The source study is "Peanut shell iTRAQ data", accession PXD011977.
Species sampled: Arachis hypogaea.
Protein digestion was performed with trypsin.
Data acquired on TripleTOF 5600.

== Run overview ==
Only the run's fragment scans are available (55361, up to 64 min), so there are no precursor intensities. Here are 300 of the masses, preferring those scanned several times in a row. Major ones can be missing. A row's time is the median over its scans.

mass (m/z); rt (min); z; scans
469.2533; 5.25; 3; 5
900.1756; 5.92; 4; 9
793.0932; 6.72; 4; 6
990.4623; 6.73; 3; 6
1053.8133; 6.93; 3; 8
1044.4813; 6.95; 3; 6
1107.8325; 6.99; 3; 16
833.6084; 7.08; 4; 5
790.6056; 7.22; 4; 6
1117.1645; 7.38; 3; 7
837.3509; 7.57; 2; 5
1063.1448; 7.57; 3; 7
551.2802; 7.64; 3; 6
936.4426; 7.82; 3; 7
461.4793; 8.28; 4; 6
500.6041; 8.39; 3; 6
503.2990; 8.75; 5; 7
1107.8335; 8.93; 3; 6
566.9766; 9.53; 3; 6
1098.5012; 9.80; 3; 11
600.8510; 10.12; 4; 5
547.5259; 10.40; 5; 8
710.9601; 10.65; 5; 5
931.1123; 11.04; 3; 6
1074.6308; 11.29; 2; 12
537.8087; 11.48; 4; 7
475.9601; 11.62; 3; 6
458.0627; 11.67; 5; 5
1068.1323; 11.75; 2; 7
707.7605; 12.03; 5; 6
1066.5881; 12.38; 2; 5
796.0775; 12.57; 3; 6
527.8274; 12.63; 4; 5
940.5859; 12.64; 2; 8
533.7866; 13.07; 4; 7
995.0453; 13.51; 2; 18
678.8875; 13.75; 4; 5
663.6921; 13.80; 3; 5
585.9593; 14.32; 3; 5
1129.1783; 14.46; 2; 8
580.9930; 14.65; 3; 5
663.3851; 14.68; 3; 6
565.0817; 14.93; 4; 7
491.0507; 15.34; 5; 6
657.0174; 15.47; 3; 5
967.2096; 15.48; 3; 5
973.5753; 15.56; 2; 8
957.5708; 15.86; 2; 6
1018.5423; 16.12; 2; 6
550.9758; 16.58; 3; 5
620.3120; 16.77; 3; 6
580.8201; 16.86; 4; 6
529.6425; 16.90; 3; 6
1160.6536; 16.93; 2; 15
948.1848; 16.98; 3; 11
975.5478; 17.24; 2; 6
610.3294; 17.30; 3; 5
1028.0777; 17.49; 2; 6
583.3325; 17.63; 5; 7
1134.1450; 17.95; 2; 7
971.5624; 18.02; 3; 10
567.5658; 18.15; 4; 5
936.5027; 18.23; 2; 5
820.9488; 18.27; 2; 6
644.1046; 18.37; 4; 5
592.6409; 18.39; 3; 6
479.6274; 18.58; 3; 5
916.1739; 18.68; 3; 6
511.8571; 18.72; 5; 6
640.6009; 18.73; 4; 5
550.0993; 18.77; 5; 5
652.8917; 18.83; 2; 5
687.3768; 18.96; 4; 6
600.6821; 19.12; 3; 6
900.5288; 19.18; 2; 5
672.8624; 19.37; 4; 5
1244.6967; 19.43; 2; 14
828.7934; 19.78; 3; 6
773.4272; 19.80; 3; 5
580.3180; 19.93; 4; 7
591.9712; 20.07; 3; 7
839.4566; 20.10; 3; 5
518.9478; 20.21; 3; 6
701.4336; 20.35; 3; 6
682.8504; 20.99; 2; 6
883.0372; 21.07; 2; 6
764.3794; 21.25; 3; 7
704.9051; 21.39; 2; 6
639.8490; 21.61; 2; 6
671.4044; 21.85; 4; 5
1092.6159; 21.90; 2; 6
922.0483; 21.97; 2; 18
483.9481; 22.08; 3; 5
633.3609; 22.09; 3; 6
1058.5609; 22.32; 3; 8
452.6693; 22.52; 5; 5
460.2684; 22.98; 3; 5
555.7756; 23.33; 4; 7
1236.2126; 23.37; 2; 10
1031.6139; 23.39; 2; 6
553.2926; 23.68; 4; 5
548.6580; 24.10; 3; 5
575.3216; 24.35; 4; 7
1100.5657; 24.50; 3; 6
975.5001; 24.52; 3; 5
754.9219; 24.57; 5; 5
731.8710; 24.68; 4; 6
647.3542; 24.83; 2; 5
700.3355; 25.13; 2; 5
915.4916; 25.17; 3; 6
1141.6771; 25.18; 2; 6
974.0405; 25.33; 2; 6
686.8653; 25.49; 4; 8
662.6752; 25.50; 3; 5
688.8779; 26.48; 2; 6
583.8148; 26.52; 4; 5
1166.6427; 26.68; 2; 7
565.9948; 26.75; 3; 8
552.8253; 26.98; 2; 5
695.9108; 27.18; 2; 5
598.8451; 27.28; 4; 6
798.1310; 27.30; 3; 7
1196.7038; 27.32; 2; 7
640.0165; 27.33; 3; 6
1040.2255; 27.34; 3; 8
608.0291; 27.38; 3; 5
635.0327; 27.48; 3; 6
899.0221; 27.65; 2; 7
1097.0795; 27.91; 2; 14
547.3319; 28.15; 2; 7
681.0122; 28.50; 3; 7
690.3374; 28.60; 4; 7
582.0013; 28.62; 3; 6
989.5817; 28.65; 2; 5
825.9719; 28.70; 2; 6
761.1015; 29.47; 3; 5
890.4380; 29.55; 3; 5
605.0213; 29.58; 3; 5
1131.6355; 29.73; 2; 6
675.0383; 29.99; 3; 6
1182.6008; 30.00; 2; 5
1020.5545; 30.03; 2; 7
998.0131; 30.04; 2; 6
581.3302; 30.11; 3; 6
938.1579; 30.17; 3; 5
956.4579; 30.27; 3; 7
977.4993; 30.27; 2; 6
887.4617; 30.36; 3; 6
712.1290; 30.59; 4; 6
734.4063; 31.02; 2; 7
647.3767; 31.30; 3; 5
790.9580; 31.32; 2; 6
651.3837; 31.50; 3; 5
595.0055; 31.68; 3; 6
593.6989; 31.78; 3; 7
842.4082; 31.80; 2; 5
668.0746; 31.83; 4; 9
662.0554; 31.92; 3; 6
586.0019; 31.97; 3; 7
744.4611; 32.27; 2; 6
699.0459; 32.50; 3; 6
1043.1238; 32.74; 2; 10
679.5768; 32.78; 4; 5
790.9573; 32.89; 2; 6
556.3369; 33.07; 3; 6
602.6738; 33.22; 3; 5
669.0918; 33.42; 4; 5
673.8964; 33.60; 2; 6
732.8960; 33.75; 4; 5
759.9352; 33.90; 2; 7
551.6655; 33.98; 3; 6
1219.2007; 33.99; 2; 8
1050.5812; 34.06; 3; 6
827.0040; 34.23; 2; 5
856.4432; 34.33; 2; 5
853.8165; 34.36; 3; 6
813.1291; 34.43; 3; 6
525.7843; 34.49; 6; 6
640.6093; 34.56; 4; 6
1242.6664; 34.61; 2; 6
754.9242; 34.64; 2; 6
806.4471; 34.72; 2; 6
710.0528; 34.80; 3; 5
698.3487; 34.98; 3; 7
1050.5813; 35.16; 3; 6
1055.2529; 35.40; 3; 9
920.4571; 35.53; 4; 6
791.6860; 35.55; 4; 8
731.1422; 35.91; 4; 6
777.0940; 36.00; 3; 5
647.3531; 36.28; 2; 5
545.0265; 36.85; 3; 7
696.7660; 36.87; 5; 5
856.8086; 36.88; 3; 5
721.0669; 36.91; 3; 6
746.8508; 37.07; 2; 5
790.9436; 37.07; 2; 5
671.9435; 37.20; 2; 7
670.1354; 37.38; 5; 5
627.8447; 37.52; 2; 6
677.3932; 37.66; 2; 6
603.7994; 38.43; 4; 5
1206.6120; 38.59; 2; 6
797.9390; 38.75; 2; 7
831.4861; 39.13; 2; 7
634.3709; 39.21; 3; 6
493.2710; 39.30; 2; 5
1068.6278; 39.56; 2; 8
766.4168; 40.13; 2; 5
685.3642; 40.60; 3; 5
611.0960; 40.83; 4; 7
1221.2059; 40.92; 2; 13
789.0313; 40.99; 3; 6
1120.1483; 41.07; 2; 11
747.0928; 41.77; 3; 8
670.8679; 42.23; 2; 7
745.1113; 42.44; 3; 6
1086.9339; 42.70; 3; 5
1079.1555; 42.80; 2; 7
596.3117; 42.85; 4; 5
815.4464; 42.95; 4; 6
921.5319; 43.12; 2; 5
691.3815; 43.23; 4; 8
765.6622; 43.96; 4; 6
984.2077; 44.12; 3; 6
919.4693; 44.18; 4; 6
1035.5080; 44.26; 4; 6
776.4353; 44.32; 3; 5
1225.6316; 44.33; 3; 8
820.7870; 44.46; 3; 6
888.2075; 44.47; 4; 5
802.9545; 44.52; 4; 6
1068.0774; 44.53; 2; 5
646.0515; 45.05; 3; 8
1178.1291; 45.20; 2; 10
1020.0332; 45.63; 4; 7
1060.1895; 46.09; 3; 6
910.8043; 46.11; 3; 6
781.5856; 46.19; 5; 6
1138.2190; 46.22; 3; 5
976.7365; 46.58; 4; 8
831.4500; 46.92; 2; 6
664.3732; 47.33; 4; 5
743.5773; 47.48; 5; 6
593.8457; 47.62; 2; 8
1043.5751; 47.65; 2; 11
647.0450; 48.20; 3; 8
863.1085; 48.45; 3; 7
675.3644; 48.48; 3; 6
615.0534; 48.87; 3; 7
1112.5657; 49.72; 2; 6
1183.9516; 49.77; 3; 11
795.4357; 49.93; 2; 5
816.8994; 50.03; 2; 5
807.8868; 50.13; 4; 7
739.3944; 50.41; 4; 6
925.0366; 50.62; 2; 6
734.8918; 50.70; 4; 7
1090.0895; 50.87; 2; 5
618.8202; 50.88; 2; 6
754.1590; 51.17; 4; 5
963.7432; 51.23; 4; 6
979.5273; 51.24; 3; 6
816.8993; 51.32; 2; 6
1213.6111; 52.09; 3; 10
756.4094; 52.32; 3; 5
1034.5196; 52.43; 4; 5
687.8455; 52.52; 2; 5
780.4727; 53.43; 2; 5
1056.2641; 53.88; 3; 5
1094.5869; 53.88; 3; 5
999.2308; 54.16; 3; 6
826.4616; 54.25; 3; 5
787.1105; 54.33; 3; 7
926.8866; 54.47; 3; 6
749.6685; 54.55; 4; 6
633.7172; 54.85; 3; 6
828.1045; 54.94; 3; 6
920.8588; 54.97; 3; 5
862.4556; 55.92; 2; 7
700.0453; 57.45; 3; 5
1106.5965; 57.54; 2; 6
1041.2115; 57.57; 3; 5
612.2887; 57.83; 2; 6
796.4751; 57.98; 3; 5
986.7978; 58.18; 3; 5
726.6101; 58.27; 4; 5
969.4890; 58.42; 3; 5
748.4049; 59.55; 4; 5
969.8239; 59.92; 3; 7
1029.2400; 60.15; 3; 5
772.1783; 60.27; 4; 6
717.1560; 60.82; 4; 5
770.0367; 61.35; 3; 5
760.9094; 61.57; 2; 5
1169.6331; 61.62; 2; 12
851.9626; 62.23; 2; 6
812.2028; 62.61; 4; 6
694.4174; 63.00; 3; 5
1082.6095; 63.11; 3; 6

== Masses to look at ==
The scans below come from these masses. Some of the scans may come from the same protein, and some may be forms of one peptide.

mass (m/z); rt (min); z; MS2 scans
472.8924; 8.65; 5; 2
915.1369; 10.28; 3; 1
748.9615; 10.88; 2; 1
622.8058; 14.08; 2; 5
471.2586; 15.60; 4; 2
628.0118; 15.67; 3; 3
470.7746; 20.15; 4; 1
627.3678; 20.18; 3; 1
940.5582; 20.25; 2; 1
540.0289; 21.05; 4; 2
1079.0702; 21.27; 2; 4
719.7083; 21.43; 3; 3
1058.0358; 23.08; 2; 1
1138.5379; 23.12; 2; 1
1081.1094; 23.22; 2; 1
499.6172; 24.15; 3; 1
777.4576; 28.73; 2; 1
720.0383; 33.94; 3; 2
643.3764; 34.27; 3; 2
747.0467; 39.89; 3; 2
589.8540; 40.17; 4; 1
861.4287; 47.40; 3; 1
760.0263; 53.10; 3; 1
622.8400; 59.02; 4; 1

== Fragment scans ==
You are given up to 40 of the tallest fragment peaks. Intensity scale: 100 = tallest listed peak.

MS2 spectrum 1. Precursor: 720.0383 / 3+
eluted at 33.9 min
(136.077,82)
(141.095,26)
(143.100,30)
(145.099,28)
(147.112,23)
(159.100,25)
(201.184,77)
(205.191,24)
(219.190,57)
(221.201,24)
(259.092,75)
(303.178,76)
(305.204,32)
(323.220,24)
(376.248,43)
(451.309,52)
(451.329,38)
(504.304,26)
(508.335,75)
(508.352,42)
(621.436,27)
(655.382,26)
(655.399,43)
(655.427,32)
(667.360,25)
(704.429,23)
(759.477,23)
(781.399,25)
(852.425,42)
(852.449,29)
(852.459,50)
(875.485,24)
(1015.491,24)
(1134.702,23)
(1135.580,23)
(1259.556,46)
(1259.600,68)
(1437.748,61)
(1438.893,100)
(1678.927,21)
What each peak is:
451.309 → y1+ +K[iTRAQ8plex]
508.335 → y2+ +G
655.399 → y3+ +F
376.248 → b1+ +[iTRAQ8plex]-A
504.304 → b2+ +Q
667.360 → b3+ +Y
781.399 → b4+ +N
852.449 → b5+ +A
1015.491 → b6+ +Y
1259.600 → b8+ +ED
136.077 → Y immonium
Candidates:
1. [iTRAQ8plex]-AQYNAYEDLMFGK[iTRAQ8plex] (prob. 99%)
From: Uncharacterized protein (Ahy_B06g085142, A0A444YTM4)

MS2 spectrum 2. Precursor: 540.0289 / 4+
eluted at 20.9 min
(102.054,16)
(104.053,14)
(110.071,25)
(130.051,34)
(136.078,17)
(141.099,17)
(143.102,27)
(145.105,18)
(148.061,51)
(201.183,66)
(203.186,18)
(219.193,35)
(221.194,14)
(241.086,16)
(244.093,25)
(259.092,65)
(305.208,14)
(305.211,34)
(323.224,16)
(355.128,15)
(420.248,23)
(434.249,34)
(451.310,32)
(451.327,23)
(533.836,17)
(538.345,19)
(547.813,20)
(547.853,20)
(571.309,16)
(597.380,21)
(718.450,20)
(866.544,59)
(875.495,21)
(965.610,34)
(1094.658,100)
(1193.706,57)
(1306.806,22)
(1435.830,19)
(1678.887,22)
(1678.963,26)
What each peak is:
148.061 → y1+ +E
434.249 → b1+ +[iTRAQ8plex]-E
866.544 → b2+ +K[iTRAQ8plex]
965.610 → b3+ +V
1094.658 → b4+ +E
1193.706 → b5+ +V
597.380 → b5++
1306.806 → b6+ +I
1435.830 → b7+ +E
1678.963 → b10+ +AGD
875.495 → b11++ +A
130.051 → y1-H2O+
259.092 → y2-H2O+
244.093 → int AGD
102.054 → E immonium
104.053 → M immonium
305.211 → whole tag
Candidates:
1. [iTRAQ8plex]-EK[iTRAQ8plex]VEVIEAGDAMEE (prob. 99%)
From: proteasome endopeptidase complex (Ahy_A05g023278, A0A445D336)

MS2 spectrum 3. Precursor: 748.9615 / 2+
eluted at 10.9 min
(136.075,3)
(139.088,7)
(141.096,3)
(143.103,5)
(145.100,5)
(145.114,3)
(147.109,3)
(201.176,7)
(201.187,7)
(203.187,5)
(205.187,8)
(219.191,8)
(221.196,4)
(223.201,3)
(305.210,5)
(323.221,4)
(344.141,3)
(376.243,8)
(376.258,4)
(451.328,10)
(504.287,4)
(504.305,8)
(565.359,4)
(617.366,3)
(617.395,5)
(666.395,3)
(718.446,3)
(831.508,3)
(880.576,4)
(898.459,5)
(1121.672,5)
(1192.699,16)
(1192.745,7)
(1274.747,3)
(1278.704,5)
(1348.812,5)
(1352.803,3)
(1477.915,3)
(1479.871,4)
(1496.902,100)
What each peak is:
565.359 → y2+ +NK[iTRAQ8plex]
666.395 → y3+ +T
1121.672 → y7+
376.243 → b1+ +[iTRAQ8plex]-A
504.305 → b2+ +Q
617.395 → b3+ +I
718.446 → b4+ +T
831.508 → b5+ +L
305.210 → whole tag
Candidates:
1. [iTRAQ8plex]-AQITLTNK[iTRAQ8plex] (prob. 80%)
2. something else (prob. 20%)
From: Thaumatin-like protein (Ahy_A02g005535, A0A445E6Y1), if the peptide is right

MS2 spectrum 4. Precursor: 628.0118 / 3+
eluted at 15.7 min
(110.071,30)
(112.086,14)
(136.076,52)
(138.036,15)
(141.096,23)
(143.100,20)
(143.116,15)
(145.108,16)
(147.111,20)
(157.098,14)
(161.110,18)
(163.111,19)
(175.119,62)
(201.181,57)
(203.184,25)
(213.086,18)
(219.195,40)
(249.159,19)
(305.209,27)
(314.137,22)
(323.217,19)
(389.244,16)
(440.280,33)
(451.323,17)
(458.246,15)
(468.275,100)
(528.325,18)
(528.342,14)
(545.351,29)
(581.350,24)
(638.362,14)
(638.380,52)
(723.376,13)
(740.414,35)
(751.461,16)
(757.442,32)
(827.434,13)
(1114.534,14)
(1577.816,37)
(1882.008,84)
What each peak is:
175.119 → y1+ +R
545.351 → y4+ +TIR
757.442 → y6+ +PD
458.246 → y8++ +AS
468.275 → b1+ +[iTRAQ8plex]-Y
581.350 → b2+ +I
638.380 → b3+ +G
751.461 → b4+ +L
528.325 → y4-NH3+
740.414 → y6-NH3+
827.434 → y7-NH3+
1114.534 → y10-NH3+
440.280 → a1+
213.086 → int PD
112.086 → R-NH3 immonium
136.076 → Y immonium
305.209 → whole tag
Candidates:
1. [iTRAQ8plex]-YIGLSEASPDTIRR (prob. 99%)
From: NADP-dependent oxidoreductase domain-containing protein (Ahy_A06g027506, A0A445CNX1)

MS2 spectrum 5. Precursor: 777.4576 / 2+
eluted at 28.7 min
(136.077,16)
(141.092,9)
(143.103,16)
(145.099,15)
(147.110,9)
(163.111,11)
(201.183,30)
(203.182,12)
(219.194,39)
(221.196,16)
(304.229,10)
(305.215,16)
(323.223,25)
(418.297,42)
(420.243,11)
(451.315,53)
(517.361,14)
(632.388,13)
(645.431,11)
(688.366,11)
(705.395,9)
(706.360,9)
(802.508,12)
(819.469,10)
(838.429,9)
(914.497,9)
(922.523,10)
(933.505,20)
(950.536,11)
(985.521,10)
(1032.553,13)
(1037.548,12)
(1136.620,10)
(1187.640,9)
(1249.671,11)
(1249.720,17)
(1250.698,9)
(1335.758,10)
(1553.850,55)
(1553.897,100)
What each peak is:
451.315 → y1+ +K[iTRAQ8plex]
922.523 → y5+
1037.548 → y6+ +D
1136.620 → y7+ +V
418.297 → b1+ +[iTRAQ8plex]-L
517.361 → b2+ +V
632.388 → b3+ +D
1553.897 → p+
Candidates:
1. [iTRAQ8plex]-LVDGIWDK[iTRAQ8plex] (prob. 99%)
From: AAA+ ATPase domain-containing protein (Ahy_B10g104418, A0A444X5P9)

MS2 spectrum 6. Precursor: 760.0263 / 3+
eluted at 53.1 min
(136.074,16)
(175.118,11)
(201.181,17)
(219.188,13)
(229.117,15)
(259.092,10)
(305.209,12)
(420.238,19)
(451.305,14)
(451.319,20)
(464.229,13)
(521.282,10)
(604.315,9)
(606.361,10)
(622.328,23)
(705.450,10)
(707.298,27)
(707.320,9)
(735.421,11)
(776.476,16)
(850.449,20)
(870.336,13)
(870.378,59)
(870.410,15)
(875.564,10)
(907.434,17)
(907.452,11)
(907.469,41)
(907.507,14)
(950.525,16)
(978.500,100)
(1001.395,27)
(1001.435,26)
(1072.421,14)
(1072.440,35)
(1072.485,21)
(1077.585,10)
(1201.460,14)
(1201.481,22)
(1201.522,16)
What each peak is:
175.118 → y1+ +R
464.229 → y4+ +MAS
707.320 → y6+ +NE
870.378 → y7+ +Y
1001.435 → y8+ +M
1072.440 → y9+ +A
1201.481 → y10+ +E
420.238 → b1+ +[iTRAQ8plex]-D
521.282 → b2+ +T
622.328 → b3+ +T
735.421 → b4+ +L
850.449 → b5+ +N[Deamidated]
907.469 → b6+ +G
978.500 → b7+ +A
1077.585 → b8+ +V
604.315 → b3-H2O+
229.117 → int LN[Deamidated]
136.074 → Y immonium
Candidates:
1. [iTRAQ8plex]-DTTLN[Deamidated]GAVEAMYNEMASR (prob. 99%)
From: a variant or close relative of Peptidase A1 domain-containing protein (Ahy_A07g031413, A0A445C3U8)

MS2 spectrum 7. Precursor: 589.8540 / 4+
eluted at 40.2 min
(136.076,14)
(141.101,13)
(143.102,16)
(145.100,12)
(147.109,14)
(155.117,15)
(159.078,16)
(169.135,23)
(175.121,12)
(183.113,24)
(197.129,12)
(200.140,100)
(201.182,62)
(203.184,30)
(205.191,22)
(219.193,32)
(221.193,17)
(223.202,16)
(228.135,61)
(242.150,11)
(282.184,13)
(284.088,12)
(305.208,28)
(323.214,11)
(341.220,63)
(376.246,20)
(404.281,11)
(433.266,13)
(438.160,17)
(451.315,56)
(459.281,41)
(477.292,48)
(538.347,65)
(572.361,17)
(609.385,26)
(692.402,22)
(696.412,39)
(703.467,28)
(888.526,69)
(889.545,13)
What each peak is: nothing assigned
Candidates: none found

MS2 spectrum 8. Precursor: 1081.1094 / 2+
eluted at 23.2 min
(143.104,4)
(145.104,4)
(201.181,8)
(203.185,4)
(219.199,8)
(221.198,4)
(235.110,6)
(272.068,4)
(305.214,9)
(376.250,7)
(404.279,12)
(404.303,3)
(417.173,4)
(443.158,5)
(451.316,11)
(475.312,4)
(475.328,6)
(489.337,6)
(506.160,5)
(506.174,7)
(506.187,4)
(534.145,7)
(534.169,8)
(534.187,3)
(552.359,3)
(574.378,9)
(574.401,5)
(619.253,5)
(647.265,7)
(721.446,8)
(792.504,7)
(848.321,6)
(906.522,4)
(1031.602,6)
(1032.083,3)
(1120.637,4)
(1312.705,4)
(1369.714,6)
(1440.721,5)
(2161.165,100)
What each peak is:
451.316 → y1+ +K[iTRAQ8plex]
552.359 → y2+ +T
1312.705 → y10+
1369.714 → y11+ +G
1440.721 → y12+ +A
404.279 → b1+ +[iTRAQ8plex]-V
475.312 → b2+ +A
574.378 → b3+ +V
721.446 → b4+ +F
792.504 → b5+ +A
906.522 → b7+ +GG
1120.637 → b9+ +VD
2161.165 → p+
Candidates:
1. [iTRAQ8plex]-VAVFAGGVDTSATETK[iTRAQ8plex] (prob. 99%)
From: CCT-theta (Ahy_A10g046958, A0A445B155)

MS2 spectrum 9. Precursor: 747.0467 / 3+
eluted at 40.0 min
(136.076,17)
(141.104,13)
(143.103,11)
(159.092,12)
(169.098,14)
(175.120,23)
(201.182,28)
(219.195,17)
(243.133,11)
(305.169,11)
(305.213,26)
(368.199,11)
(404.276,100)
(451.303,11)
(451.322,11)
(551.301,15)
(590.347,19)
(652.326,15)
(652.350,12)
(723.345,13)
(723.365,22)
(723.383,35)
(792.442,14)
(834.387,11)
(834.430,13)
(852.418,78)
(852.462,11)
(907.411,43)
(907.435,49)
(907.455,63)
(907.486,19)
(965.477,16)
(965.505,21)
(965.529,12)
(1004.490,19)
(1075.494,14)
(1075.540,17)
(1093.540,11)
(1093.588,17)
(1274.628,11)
What each peak is:
175.120 → y1+ +R
551.301 → y4+ +TQF
652.350 → y5+ +T
723.383 → y6+ +A
852.418 → y7+ +E
965.505 → y8+ +L
404.276 → b1+ +[iTRAQ8plex]-V
907.455 → b5+
1004.490 → b6+ +P
1075.540 → b7+ +A
1274.628 → b9+ +AQ
141.104 → int PA-CO
169.098 → int PA
243.133 → int LE
159.092 → W immonium
305.213 → whole tag
Candidates:
1. [iTRAQ8plex]-VWSDDPAAQLEATTQFR (prob. 99%)
From: Importin subunit alpha (Ahy_B06g080925, A0A444YJK2)

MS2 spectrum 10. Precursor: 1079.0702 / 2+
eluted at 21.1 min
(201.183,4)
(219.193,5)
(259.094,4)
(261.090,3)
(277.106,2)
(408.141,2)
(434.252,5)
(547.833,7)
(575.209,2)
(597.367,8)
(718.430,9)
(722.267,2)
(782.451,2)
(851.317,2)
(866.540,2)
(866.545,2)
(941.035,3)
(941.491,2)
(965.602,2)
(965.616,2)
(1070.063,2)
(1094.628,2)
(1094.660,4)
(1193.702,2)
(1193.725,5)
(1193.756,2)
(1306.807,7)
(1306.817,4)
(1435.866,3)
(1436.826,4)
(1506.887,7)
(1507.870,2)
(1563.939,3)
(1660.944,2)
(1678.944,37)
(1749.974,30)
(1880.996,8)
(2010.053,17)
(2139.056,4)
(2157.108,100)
Same neutral mass as scan 2, at another charge and at about the same time. Recurring here: that scan's b1+, b2+, b3+, b4+, b5+, b6+ and b10+.
What each peak is:
277.106 → y2+ +EE
408.141 → y3+ +M
722.267 → y7+
851.317 → y8+ +E
434.252 → b1+ +[iTRAQ8plex]-E
866.545 → b2+ +K[iTRAQ8plex]
965.616 → b3+ +V
1094.660 → b4+ +E
1193.725 → b5+ +V
1306.817 → b6+ +I
1435.866 → b7+ +E
718.430 → b7++
1506.887 → b8+ +A
1563.939 → b9+ +G
782.451 → b9++
1678.944 → b10+ +D
1749.974 → b11+ +A
1880.996 → b12+ +M
2010.053 → b13+ +E
259.094 → y2-H2O+
1660.944 → b10-H2O+
1070.063 → p-H2O++
2157.108 → p+
261.090 → int ME
Candidates:
1. [iTRAQ8plex]-EK[iTRAQ8plex]VEVIEAGDAMEE (prob. 99%)
From: proteasome endopeptidase complex (Ahy_A05g023278, A0A445D336)

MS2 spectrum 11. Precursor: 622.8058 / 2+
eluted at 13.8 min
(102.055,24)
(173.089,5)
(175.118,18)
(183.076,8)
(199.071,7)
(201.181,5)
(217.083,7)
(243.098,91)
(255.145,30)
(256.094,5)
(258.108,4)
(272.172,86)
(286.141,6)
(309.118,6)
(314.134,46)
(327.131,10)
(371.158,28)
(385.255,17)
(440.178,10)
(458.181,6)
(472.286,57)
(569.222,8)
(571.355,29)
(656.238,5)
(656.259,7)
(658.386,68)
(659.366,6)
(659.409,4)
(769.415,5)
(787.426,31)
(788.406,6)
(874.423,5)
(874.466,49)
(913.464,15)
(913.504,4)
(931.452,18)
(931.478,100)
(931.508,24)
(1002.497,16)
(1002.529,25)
What each peak is:
175.118 → y1+ +R
272.172 → y2+ +P
385.255 → y3+ +I
472.286 → y4+ +S
571.355 → y5+ +V
658.386 → y6+ +S
787.426 → y7+ +E
874.466 → y8+ +S
931.478 → y9+ +G
1002.529 → y10+ +A
243.098 → b2+ +[Acetyl]-AE
314.134 → b3+ +A
371.158 → b4+ +G
458.181 → b5+ +S
255.145 → y2-NH3+
769.415 → y7-H2O+
913.464 → y9-H2O+
440.178 → b5-H2O+
569.222 → b6-H2O+
656.259 → b7-H2O+
286.141 → a3+
199.071 → int SE-H2O
217.083 → int SE
258.108 → int EAG
102.055 → E immonium
Candidates:
1. [Acetyl]-AEAGSESVSIPR (prob. 99%)
From: NADP-dependent oxidoreductase domain-containing protein (Ahy_A06g027506, A0A445CNX1)

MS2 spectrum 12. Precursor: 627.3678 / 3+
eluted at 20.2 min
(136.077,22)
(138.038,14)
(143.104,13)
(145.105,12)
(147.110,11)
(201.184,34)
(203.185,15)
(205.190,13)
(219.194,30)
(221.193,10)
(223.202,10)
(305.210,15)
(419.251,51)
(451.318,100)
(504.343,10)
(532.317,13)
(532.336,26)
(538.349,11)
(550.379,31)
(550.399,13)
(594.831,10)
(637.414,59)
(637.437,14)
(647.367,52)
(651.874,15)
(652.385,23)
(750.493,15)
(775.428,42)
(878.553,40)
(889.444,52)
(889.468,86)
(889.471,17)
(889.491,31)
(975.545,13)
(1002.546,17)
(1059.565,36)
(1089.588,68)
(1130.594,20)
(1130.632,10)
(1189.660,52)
What each peak is:
451.318 → y1+ +K[iTRAQ8plex]
550.379 → y2+ +V
637.414 → y3+ +S
750.493 → y4+ +L
878.553 → y6+ +GA
419.251 → b1+ +[iTRAQ8plex]-N
532.336 → b2+ +L
647.367 → b3+ +D
775.428 → b4+ +Q
889.468 → b5+ +N
1002.546 → b6+ +I
1059.565 → b7+ +G
1130.594 → b8+ +A
504.343 → a2+
305.210 → whole tag
Candidates:
1. [iTRAQ8plex]-NLDQNIGALSVK[iTRAQ8plex] (prob. 99%)
From: NADP-dependent oxidoreductase domain-containing protein (Ahy_A06g027506, A0A445CNX1)

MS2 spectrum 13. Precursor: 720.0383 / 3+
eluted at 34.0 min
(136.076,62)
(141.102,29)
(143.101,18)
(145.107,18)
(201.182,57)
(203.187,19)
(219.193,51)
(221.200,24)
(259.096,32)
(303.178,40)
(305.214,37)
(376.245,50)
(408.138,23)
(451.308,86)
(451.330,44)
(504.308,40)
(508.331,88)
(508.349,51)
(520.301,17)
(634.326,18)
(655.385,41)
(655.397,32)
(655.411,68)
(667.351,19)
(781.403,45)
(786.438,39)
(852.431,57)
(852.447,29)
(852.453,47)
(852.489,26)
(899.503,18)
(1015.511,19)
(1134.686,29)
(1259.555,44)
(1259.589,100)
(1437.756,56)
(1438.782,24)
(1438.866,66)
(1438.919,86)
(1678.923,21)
Same precursor as scan 1 and at about the same time. The peaks in common include scan 1's b1+, b2+, b4+, b5+, b6+, b8+, y2+ and y3+.
What each peak is:
508.331 → y2+ +GK[iTRAQ8plex]
655.411 → y3+ +F
786.438 → y4+ +M
376.245 → b1+ +[iTRAQ8plex]-A
504.308 → b2+ +Q
781.403 → b4+ +YN
852.453 → b5+ +A
1015.511 → b6+ +Y
1259.589 → b8+ +ED
408.138 → int YED
136.076 → Y immonium
305.214 → whole tag
Candidates:
1. [iTRAQ8plex]-AQYNAYEDLMFGK[iTRAQ8plex] (prob. 99%)
From: Uncharacterized protein (Ahy_B06g085142, A0A444YTM4)

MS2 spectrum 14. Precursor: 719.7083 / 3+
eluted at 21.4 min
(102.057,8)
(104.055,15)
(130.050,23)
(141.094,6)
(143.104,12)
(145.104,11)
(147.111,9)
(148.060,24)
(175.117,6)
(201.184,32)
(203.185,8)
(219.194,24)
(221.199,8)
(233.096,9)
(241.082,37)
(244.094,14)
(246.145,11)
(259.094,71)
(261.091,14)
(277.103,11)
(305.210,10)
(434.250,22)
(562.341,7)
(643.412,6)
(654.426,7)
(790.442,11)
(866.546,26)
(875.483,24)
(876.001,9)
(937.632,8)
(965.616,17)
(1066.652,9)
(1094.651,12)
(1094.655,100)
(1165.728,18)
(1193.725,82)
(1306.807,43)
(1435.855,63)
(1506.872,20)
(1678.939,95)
The same neutral mass as scan 2, at another charge. Recurring here: that scan's b3+, b4+, b5+, b6+, b7+, b10+, b11++ and y1+.
What each peak is:
148.060 → y1+ +E
277.103 → y2+ +E
434.250 → b1+ +[iTRAQ8plex]-E
866.546 → b2+ +K[iTRAQ8plex]
965.616 → b3+ +V
1094.655 → b4+ +E
1193.725 → b5+ +V
1306.807 → b6+ +I
1435.855 → b7+ +E
1506.872 → b8+ +A
1678.939 → b10+ +GD
875.483 → b11++ +A
130.050 → y1-H2O+
259.094 → y2-H2O+
937.632 → a3+
1165.728 → a5+
104.055 → M immonium
305.210 → whole tag
Candidates:
1. [iTRAQ8plex]-EK[iTRAQ8plex]VEVIEAGDAMEE (prob. 99%)
From: proteasome endopeptidase complex (Ahy_A05g023278, A0A445D336)

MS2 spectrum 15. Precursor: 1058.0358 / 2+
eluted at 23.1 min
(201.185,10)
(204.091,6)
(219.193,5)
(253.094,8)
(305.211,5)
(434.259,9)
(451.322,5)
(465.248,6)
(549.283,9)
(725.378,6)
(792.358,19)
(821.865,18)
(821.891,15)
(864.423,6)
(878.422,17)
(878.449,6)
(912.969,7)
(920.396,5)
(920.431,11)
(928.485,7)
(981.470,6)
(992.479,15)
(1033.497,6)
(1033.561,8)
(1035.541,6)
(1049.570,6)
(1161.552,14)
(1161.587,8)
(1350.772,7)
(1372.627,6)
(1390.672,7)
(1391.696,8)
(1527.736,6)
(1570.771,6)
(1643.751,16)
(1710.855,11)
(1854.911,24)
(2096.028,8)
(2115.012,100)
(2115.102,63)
What each peak is:
725.378 → y6+
434.259 → b1+ +[iTRAQ8plex]-E
549.283 → b2+ +D
792.358 → b4+ +QD
920.431 → b5+ +Q
1033.497 → b6+ +I
1161.552 → b7+ +Q
1390.672 → b9+ +TQ
1527.736 → b10+ +H
821.891 → b11++ +D
878.422 → b12++ +L
1854.911 → b13+ +V
992.479 → b14++ +E
465.248 → int HDLV
305.211 → whole tag
Candidates:
1. [iTRAQ8plex]-EDQDQIQTQHDLVEL (prob. 99%)
From: Protein kinase domain-containing protein (Ahy_A03g010720, A0A445DNB1)

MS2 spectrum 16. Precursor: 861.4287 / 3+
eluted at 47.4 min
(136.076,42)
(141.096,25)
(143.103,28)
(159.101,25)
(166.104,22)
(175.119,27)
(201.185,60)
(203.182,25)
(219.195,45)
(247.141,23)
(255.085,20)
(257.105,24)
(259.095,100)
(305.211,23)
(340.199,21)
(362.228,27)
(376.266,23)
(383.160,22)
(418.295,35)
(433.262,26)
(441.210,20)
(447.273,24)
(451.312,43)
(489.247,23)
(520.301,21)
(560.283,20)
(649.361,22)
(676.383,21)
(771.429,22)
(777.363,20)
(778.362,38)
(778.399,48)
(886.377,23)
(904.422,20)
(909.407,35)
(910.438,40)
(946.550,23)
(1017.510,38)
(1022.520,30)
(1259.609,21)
What each peak is:
175.119 → y1+ +R
489.247 → y4+ +ENA
560.283 → y5+ +A
904.422 → y8+ +QSE
1017.510 → y9+ +L
1259.609 → y11+ +NQ
362.228 → b1+ +[iTRAQ8plex]-G
520.301 → b3+ +AS
649.361 → b4+ +E
778.399 → b5+ +E
1022.520 → b7+ +MI
Candidates:
1. [iTRAQ8plex]-GASEEMISTLNQLQSEAENAR (prob. 99%)
From: WEB family protein (Ahy_A01g004563, A0A445EWH1)

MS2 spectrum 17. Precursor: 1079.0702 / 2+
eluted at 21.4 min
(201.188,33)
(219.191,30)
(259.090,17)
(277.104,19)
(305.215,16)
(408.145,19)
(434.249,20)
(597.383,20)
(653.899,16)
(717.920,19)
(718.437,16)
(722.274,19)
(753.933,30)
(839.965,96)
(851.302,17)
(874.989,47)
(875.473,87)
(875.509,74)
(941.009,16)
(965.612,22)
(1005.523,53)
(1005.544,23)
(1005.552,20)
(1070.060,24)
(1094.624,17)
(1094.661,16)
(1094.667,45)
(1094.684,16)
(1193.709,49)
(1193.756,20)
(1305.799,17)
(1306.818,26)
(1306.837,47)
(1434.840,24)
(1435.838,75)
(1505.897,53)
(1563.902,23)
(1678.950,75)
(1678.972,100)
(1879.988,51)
The same precursor as scan 10 and at about the same time. Shared peaks include scan 10's b6+, b7+, b7++, b10+, y2+, y3+, y7+ and y8+.
What each peak is:
277.104 → y2+ +EE
408.145 → y3+ +M
722.274 → y7+
851.302 → y8+ +E
434.249 → b1+ +[iTRAQ8plex]-E
965.612 → b3+ +K[iTRAQ8plex]V
1094.667 → b4+ +E
1193.756 → b5+ +V
1306.818 → b6+ +I
1435.838 → b7+ +E
718.437 → b7++
1563.902 → b9+ +AG
1678.950 → b10+ +D
839.965 → b10++
875.509 → b11++ +A
941.009 → b12++ +M
1005.544 → b13++ +E
259.090 → y2-H2O+
1070.060 → p-H2O++
305.215 → whole tag
Candidates:
1. [iTRAQ8plex]-EK[iTRAQ8plex]VEVIEAGDAMEE (prob. 99%)
From: proteasome endopeptidase complex (Ahy_A05g023278, A0A445D336)

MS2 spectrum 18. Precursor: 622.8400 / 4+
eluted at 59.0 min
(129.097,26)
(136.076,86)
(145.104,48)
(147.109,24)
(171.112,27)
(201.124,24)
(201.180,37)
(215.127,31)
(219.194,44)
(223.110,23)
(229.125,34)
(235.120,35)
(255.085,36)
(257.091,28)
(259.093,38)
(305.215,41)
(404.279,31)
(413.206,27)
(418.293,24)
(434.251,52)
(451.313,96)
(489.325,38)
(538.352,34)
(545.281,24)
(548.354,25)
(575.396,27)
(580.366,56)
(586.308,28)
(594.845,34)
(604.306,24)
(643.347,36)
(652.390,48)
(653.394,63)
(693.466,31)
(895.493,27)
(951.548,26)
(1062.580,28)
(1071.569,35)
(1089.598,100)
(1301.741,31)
What each peak is:
451.313 → y1+ +K[iTRAQ8plex]
580.366 → y2+ +E
434.251 → b1+ +[iTRAQ8plex]-E
136.076 → Y immonium
305.215 → whole tag
Candidates:
1. [iTRAQ8plex]-EYQEAVETITDVLLEK[iTRAQ8plex] (prob. 45%)
2. something else (prob. 55%)
From: AAA+ ATPase domain-containing protein (Ahy_B10g104418, A0A444X5P9), if the peptide is right

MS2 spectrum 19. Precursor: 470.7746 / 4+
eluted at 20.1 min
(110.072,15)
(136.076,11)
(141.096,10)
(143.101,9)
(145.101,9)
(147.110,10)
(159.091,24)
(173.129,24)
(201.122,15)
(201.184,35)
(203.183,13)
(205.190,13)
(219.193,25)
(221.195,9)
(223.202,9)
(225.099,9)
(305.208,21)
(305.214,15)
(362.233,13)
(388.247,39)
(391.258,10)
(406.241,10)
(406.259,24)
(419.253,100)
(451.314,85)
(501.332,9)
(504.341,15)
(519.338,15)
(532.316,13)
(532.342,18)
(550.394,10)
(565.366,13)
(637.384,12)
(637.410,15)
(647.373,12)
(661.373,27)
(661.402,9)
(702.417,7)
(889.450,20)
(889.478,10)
The same neutral mass as scan 12, at another charge and at about the same time. The peaks in common include that scan's b1+, b2+, b3+, b5+, y1+ and y3+.
What each peak is:
451.314 → y1+ +K[iTRAQ8plex]
550.394 → y2+ +V
637.410 → y3+ +S
419.253 → b1+ +[iTRAQ8plex]-N
532.342 → b2+ +L
647.373 → b3+ +D
889.478 → b5+ +QN
391.258 → a1+
504.341 → a2+
305.214 → whole tag
Candidates:
1. [iTRAQ8plex]-NLDQNIGALSVK[iTRAQ8plex] (prob. 99%)
From: NADP-dependent oxidoreductase domain-containing protein (Ahy_A06g027506, A0A445CNX1)

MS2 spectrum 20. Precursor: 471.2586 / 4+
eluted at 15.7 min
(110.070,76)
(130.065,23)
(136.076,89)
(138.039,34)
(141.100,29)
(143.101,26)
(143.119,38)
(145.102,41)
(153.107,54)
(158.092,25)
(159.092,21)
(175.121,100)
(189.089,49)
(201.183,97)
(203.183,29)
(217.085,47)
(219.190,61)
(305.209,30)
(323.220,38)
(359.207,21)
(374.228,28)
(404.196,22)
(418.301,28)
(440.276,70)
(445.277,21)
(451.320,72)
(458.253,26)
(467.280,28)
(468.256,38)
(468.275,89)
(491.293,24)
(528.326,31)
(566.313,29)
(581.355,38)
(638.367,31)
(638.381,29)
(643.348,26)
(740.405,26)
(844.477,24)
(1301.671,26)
The same neutral mass as scan 4, in a different charge state and at about the same time. Shared peaks include that scan's b1+, b2+, b3+, y1+ and y8++.
What each peak is:
175.121 → y1+ +R
844.477 → y7+
458.253 → y8++ +A
1301.671 → y12+
468.275 → b1+ +[iTRAQ8plex]-Y
581.355 → b2+ +I
638.381 → b3+ +G
158.092 → y1-NH3+
528.326 → y4-NH3+
643.348 → y5-NH3+
740.405 → y6-NH3+
440.276 → a1+
136.076 → Y immonium
Candidates:
1. [iTRAQ8plex]-YIGLSEASPDTIRR (prob. 90%)
From: NADP-dependent oxidoreductase domain-containing protein (Ahy_A06g027506, A0A445CNX1)

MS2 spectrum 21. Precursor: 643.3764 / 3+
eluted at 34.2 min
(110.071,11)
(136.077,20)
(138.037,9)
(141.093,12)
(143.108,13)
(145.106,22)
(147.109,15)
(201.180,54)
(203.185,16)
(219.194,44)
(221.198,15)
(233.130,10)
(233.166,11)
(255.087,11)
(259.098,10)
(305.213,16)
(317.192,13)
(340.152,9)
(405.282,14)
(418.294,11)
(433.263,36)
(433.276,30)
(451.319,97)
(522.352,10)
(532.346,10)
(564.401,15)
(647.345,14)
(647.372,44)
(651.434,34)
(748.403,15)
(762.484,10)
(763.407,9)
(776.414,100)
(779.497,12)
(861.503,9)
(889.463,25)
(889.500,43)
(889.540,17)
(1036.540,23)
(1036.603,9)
What each peak is:
451.319 → y1+ +K[iTRAQ8plex]
564.401 → y2+ +I
651.434 → y3+ +S
779.497 → y4+ +Q
433.276 → b1+ +[iTRAQ8plex]-Q
532.346 → b2+ +V
647.372 → b3+ +D
776.414 → b4+ +E
889.500 → b5+ +I
762.484 → y4-NH3+
405.282 → a1+
861.503 → a5+
305.213 → whole tag
Candidates:
1. [iTRAQ8plex]-QVDEIFIQSIK[iTRAQ8plex] (prob. 99%)
From: GMP synthase [glutamine-hydrolyzing] (Ahy_B03g064138, A0A444ZZ58)

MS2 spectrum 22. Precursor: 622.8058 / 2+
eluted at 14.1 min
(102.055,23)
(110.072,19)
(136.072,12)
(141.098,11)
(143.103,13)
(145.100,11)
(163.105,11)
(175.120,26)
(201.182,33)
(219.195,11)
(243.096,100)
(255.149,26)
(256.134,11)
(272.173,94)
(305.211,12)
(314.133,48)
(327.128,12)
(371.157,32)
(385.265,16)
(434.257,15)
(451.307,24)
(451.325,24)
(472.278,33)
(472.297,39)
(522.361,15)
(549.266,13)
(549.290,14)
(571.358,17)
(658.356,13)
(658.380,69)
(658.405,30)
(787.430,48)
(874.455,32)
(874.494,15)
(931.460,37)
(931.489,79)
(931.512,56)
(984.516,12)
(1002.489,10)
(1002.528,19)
The same precursor as scan 11 and at about the same time. Shared peaks include that scan's y2+, y4+, y5+, y6+, y7+, y8+, y9+ and y10+.
What each peak is:
175.120 → y1+ +R
272.173 → y2+ +P
472.297 → y4+ +SI
571.358 → y5+ +V
658.380 → y6+ +S
787.430 → y7+ +E
874.455 → y8+ +S
931.489 → y9+ +G
1002.528 → y10+ +A
243.096 → b2+ +[Acetyl]-AE
314.133 → b3+ +A
371.157 → b4+ +G
255.149 → y2-NH3+
984.516 → y10-H2O+
102.055 → E immonium
Candidates:
1. [Acetyl]-AEAGSESVSIPR (prob. 99%)
From: NADP-dependent oxidoreductase domain-containing protein (Ahy_A06g027506, A0A445CNX1)

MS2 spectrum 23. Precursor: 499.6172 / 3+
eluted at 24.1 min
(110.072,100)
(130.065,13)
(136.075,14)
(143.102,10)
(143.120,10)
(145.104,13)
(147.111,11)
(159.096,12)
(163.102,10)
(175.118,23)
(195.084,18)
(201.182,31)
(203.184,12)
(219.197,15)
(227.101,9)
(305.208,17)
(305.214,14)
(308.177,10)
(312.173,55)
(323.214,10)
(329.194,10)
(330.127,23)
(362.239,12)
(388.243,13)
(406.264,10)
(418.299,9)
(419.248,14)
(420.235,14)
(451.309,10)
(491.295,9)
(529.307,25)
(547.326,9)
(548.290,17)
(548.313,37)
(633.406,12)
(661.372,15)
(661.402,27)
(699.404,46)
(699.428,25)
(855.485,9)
What each peak is:
175.118 → y1+ +R
329.194 → y3+ +PG
529.307 → y5+ +SL
699.404 → y7+ +GI
491.295 → b1+ +[iTRAQ8plex]-W
548.313 → b2+ +G
661.402 → b3+ +I
855.485 → b5+ +HG
633.406 → a3+
110.072 → H immonium
305.214 → whole tag
Candidates:
1. [iTRAQ8plex]-WGIHGISLPGR (prob. 99%)
From: AAA+ ATPase domain-containing protein (Ahy_B10g104418, A0A444X5P9)

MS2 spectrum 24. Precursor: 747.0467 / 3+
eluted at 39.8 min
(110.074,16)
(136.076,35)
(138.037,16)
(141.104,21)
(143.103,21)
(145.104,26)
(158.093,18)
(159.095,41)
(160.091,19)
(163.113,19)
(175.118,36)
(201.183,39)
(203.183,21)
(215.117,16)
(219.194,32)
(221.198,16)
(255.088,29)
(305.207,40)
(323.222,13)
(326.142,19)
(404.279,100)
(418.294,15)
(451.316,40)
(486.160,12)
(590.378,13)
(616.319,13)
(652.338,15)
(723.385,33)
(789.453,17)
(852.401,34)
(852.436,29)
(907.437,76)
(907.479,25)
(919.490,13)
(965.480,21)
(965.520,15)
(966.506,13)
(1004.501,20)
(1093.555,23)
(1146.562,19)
The same precursor as scan 9 and at about the same time. The peaks in common include scan 9's b1+, b5+, b6+, y1+, y5+, y6+, y7+ and y8+.
What each peak is:
175.118 → y1+ +R
652.338 → y5+
723.385 → y6+ +A
852.436 → y7+ +E
965.520 → y8+ +L
1093.555 → y9+ +Q
404.279 → b1+ +[iTRAQ8plex]-V
907.437 → b5+
1004.501 → b6+ +P
1146.562 → b8+ +AA
158.093 → y1-NH3+
Candidates:
1. [iTRAQ8plex]-VWSDDPAAQLEATTQFR (prob. 99%)
From: Importin subunit alpha (Ahy_B06g080925, A0A444YJK2)

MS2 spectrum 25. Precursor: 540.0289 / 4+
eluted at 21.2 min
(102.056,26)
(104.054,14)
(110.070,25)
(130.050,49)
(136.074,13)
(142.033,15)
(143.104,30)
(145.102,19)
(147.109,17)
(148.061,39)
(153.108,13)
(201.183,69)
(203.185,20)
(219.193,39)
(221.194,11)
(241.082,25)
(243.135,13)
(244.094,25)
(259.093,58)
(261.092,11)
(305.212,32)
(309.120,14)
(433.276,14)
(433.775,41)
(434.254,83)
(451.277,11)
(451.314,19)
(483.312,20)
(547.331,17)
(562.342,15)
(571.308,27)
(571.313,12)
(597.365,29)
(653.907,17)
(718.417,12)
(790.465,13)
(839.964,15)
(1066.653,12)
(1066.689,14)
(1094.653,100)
Same precursor as scan 2 and at about the same time. Recurring here: that scan's b1+, b4+ and y1+.
What each peak is:
148.061 → y1+ +E
434.254 → b1+ +[iTRAQ8plex]-E
433.775 → b2++ +K[iTRAQ8plex]
483.312 → b3++ +V
1094.653 → b4+ +E
597.365 → b5++ +V
653.907 → b6++ +I
718.417 → b7++ +E
839.964 → b10++ +AGD
130.050 → y1-H2O+
259.093 → y2-H2O+
104.054 → M immonium
305.212 → whole tag
Candidates:
1. [iTRAQ8plex]-EK[iTRAQ8plex]VEVIEAGDAMEE (prob. 99%)
From: proteasome endopeptidase complex (Ahy_A05g023278, A0A445D336)

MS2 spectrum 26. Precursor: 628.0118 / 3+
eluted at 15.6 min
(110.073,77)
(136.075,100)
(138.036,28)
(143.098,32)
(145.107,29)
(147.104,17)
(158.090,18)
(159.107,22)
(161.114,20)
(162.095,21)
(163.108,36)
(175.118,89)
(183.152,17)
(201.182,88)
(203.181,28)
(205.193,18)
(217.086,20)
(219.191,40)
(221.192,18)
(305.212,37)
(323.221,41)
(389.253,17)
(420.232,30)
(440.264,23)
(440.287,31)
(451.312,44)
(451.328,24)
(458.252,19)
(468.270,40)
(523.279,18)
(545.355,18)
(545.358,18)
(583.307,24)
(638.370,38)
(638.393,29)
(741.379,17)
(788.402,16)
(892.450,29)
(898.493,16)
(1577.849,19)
The same precursor as scan 4 and at about the same time. Shared peaks include scan 4's b1+, b3+, y1+, y4+ and y8++.
What each peak is:
175.118 → y1+ +R
545.355 → y4+ +TIR
458.252 → y8++
468.270 → b1+ +[iTRAQ8plex]-Y
638.393 → b3+ +IG
158.090 → y1-NH3+
440.287 → a1+
136.075 → Y immonium
305.212 → whole tag
Candidates:
1. [iTRAQ8plex]-YIGLSEASPDTIRR (prob. 90%)
From: NADP-dependent oxidoreductase domain-containing protein (Ahy_A06g027506, A0A445CNX1)

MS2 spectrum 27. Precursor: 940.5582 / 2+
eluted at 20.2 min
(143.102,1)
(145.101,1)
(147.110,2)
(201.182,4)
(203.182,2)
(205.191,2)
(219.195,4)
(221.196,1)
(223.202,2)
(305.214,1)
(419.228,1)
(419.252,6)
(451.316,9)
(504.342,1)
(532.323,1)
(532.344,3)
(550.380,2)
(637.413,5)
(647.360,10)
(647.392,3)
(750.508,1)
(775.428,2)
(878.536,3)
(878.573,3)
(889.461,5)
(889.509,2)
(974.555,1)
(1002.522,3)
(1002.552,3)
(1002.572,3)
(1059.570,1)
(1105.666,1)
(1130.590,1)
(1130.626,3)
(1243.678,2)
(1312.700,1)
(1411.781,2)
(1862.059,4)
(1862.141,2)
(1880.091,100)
The same neutral mass as scan 12, at another charge and at about the same time. Shared peaks include scan 12's b5+, b6+, b7+, y1+, y2+, y3+, y4+ and y6+.
What each peak is:
451.316 → y1+ +K[iTRAQ8plex]
550.380 → y2+ +V
637.413 → y3+ +S
750.508 → y4+ +L
878.573 → y6+ +GA
1105.666 → y8+ +NI
419.252 → b1+ +[iTRAQ8plex]-N
532.344 → b2+ +L
647.360 → b3+ +D
775.428 → b4+ +Q
889.461 → b5+ +N
1002.552 → b6+ +I
1059.570 → b7+ +G
1130.626 → b8+ +A
1243.678 → b9+ +L
1312.700 → b10-H2O+
1411.781 → b11-H2O+
504.342 → a2+
974.555 → a6+
1880.091 → p+
Candidates:
1. [iTRAQ8plex]-NLDQNIGALSVK[iTRAQ8plex] (prob. 99%)
From: NADP-dependent oxidoreductase domain-containing protein (Ahy_A06g027506, A0A445CNX1)

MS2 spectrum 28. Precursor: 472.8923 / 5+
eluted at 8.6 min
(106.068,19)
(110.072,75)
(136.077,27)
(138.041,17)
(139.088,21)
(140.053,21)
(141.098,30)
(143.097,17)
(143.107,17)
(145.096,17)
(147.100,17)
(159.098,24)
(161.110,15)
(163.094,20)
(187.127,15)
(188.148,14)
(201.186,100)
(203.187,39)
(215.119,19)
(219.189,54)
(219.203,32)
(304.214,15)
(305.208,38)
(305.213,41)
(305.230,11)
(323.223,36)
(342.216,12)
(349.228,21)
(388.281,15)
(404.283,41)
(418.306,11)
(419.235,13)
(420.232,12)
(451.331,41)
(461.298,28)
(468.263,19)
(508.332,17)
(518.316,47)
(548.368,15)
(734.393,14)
What each peak is: nothing assigned
Candidates: not identified

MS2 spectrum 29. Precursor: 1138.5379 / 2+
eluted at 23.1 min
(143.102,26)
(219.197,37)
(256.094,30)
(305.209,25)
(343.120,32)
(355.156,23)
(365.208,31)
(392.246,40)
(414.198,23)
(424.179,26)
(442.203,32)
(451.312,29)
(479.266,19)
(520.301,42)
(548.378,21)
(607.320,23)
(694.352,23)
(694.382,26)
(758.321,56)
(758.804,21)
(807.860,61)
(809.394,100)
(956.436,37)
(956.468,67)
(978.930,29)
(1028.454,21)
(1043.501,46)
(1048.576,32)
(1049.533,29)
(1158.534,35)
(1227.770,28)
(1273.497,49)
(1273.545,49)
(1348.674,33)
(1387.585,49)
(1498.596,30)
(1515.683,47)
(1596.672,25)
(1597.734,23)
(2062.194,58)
What each peak is:
392.246 → b1+ +[iTRAQ8plex]-S
520.301 → b2+ +Q
809.394 → b5+ +SSD
956.468 → b6+ +F
1043.501 → b7+ +S
1158.534 → b8+ +D
1273.545 → b9+ +D
1387.585 → b10+ +N
1498.596 → b11-NH3+
Candidates:
1. [iTRAQ8plex]-SQSSDFSDDNQVSDGTVAI (prob. 90%)
From: RCK N-terminal domain-containing protein (Ahy_A08g037452, A0A445BQU0)

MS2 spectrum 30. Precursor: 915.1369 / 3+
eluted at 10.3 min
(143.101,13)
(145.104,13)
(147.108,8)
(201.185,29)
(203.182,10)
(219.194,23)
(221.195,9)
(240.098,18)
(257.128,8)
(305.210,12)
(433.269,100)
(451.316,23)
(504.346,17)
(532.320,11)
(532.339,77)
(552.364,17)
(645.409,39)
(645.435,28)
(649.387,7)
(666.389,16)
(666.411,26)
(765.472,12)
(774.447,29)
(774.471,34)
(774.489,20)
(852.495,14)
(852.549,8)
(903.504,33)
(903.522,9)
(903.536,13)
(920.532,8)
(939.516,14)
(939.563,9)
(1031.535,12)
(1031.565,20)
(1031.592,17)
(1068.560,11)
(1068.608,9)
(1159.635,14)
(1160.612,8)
What each peak is:
451.316 → y1+ +K[iTRAQ8plex]
552.364 → y2+ +T
666.411 → y3+ +N
765.472 → y4+ +V
852.495 → y5+ +S
433.269 → b1+ +[iTRAQ8plex]-Q
532.339 → b2+ +V
645.435 → b3+ +L
774.471 → b4+ +E
903.504 → b5+ +E
1031.565 → b6+ +Q
1159.635 → b7+ +Q
649.387 → y3-NH3+
504.346 → a2+
305.210 → whole tag
Candidates:
1. [iTRAQ8plex]-QVLEEQQQDDSAESSVNTK[iTRAQ8plex] (prob. 99%)
From: 29 kDa ribonucleoprotein A (Ahy_B09g095072, A0A444XCU1)

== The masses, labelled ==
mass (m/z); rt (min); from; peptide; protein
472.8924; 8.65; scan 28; no label; -
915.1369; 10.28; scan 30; [iTRAQ8plex]-QVLEEQQQDDSAESSVNTK[iTRAQ8plex]; 29 kDa ribonucleoprotein A (A0A444XCU1)
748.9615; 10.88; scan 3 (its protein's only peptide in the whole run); [iTRAQ8plex]-AQITLTNK[iTRAQ8plex] (uncertain); Thaumatin-like protein (A0A445E6Y1), if the peptide is right (rests on one peptide)
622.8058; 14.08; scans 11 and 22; [Acetyl]-AEAGSESVSIPR; NADP-dependent oxidoreductase domain-containing protein (A0A445CNX1)
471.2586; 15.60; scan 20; [iTRAQ8plex]-YIGLSEASPDTIRR; NADP-dependent oxidoreductase domain-containing protein (A0A445CNX1)
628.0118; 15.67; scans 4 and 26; [iTRAQ8plex]-YIGLSEASPDTIRR; NADP-dependent oxidoreductase domain-containing protein (A0A445CNX1)
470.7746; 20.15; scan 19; [iTRAQ8plex]-NLDQNIGALSVK[iTRAQ8plex]; NADP-dependent oxidoreductase domain-containing protein (A0A445CNX1)
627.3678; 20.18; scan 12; [iTRAQ8plex]-NLDQNIGALSVK[iTRAQ8plex]; NADP-dependent oxidoreductase domain-containing protein (A0A445CNX1)
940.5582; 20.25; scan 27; [iTRAQ8plex]-NLDQNIGALSVK[iTRAQ8plex]; NADP-dependent oxidoreductase domain-containing protein (A0A445CNX1)
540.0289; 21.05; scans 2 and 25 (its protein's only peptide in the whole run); [iTRAQ8plex]-EK[iTRAQ8plex]VEVIEAGDAMEE; proteasome endopeptidase complex (A0A445D336) (rests on one peptide)
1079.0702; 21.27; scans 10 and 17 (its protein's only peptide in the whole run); [iTRAQ8plex]-EK[iTRAQ8plex]VEVIEAGDAMEE; proteasome endopeptidase complex (A0A445D336) (rests on one peptide)
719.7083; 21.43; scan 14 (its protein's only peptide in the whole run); [iTRAQ8plex]-EK[iTRAQ8plex]VEVIEAGDAMEE; proteasome endopeptidase complex (A0A445D336) (rests on one peptide)
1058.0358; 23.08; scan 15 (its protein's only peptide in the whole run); [iTRAQ8plex]-EDQDQIQTQHDLVEL; Protein kinase domain-containing protein (A0A445DNB1) (rests on one peptide)
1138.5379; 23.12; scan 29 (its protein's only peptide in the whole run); [iTRAQ8plex]-SQSSDFSDDNQVSDGTVAI; RCK N-terminal domain-containing protein (A0A445BQU0) (rests on one peptide)
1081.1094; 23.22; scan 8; [iTRAQ8plex]-VAVFAGGVDTSATETK[iTRAQ8plex]; CCT-theta (A0A445B155)
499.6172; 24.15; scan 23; [iTRAQ8plex]-WGIHGISLPGR; AAA+ ATPase domain-containing protein (A0A444X5P9)
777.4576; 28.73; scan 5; [iTRAQ8plex]-LVDGIWDK[iTRAQ8plex]; AAA+ ATPase domain-containing protein (A0A444X5P9)
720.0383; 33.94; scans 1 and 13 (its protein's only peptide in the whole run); [iTRAQ8plex]-AQYNAYEDLMFGK[iTRAQ8plex]; Uncharacterized protein (A0A444YTM4) (rests on one peptide)
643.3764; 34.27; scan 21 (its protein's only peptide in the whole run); [iTRAQ8plex]-QVDEIFIQSIK[iTRAQ8plex]; GMP synthase [glutamine-hydrolyzing] (A0A444ZZ58) (rests on one peptide)
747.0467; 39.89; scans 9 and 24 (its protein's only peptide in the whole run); [iTRAQ8plex]-VWSDDPAAQLEATTQFR; Importin subunit alpha (A0A444YJK2) (rests on one peptide)
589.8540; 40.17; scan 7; no label; -
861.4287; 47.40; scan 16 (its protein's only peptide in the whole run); [iTRAQ8plex]-GASEEMISTLNQLQSEAENAR; WEB family protein (A0A445EWH1) (rests on one peptide)
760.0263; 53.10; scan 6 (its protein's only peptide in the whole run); [iTRAQ8plex]-DTTLN[Deamidated]GAVEAMYNEMASR; a variant or close relative of Peptidase A1 domain-containing protein (A0A445C3U8) (rests on one peptide)
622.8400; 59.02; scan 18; [iTRAQ8plex]-EYQEAVETITDVLLEK[iTRAQ8plex] (only a guess); AAA+ ATPase domain-containing protein (A0A444X5P9), if the peptide is right

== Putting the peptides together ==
- Scans 4, 11, 12, 19, 20, 22, 26 and 27: 3 peptides of NADP-dependent oxidoreductase domain-containing protein (Ahy_A06g027506, A0A445CNX1). These scans cover residues 2-13, 161-174 and 294-305 of its 1361 residues.
- Scans 5 and 23: 2 peptides of AAA+ ATPase domain-containing protein (Ahy_B10g104418, A0A444X5P9). These scans cover residues 778-788 and 819-826 of its 855 residues. Scan 18 may belong here too.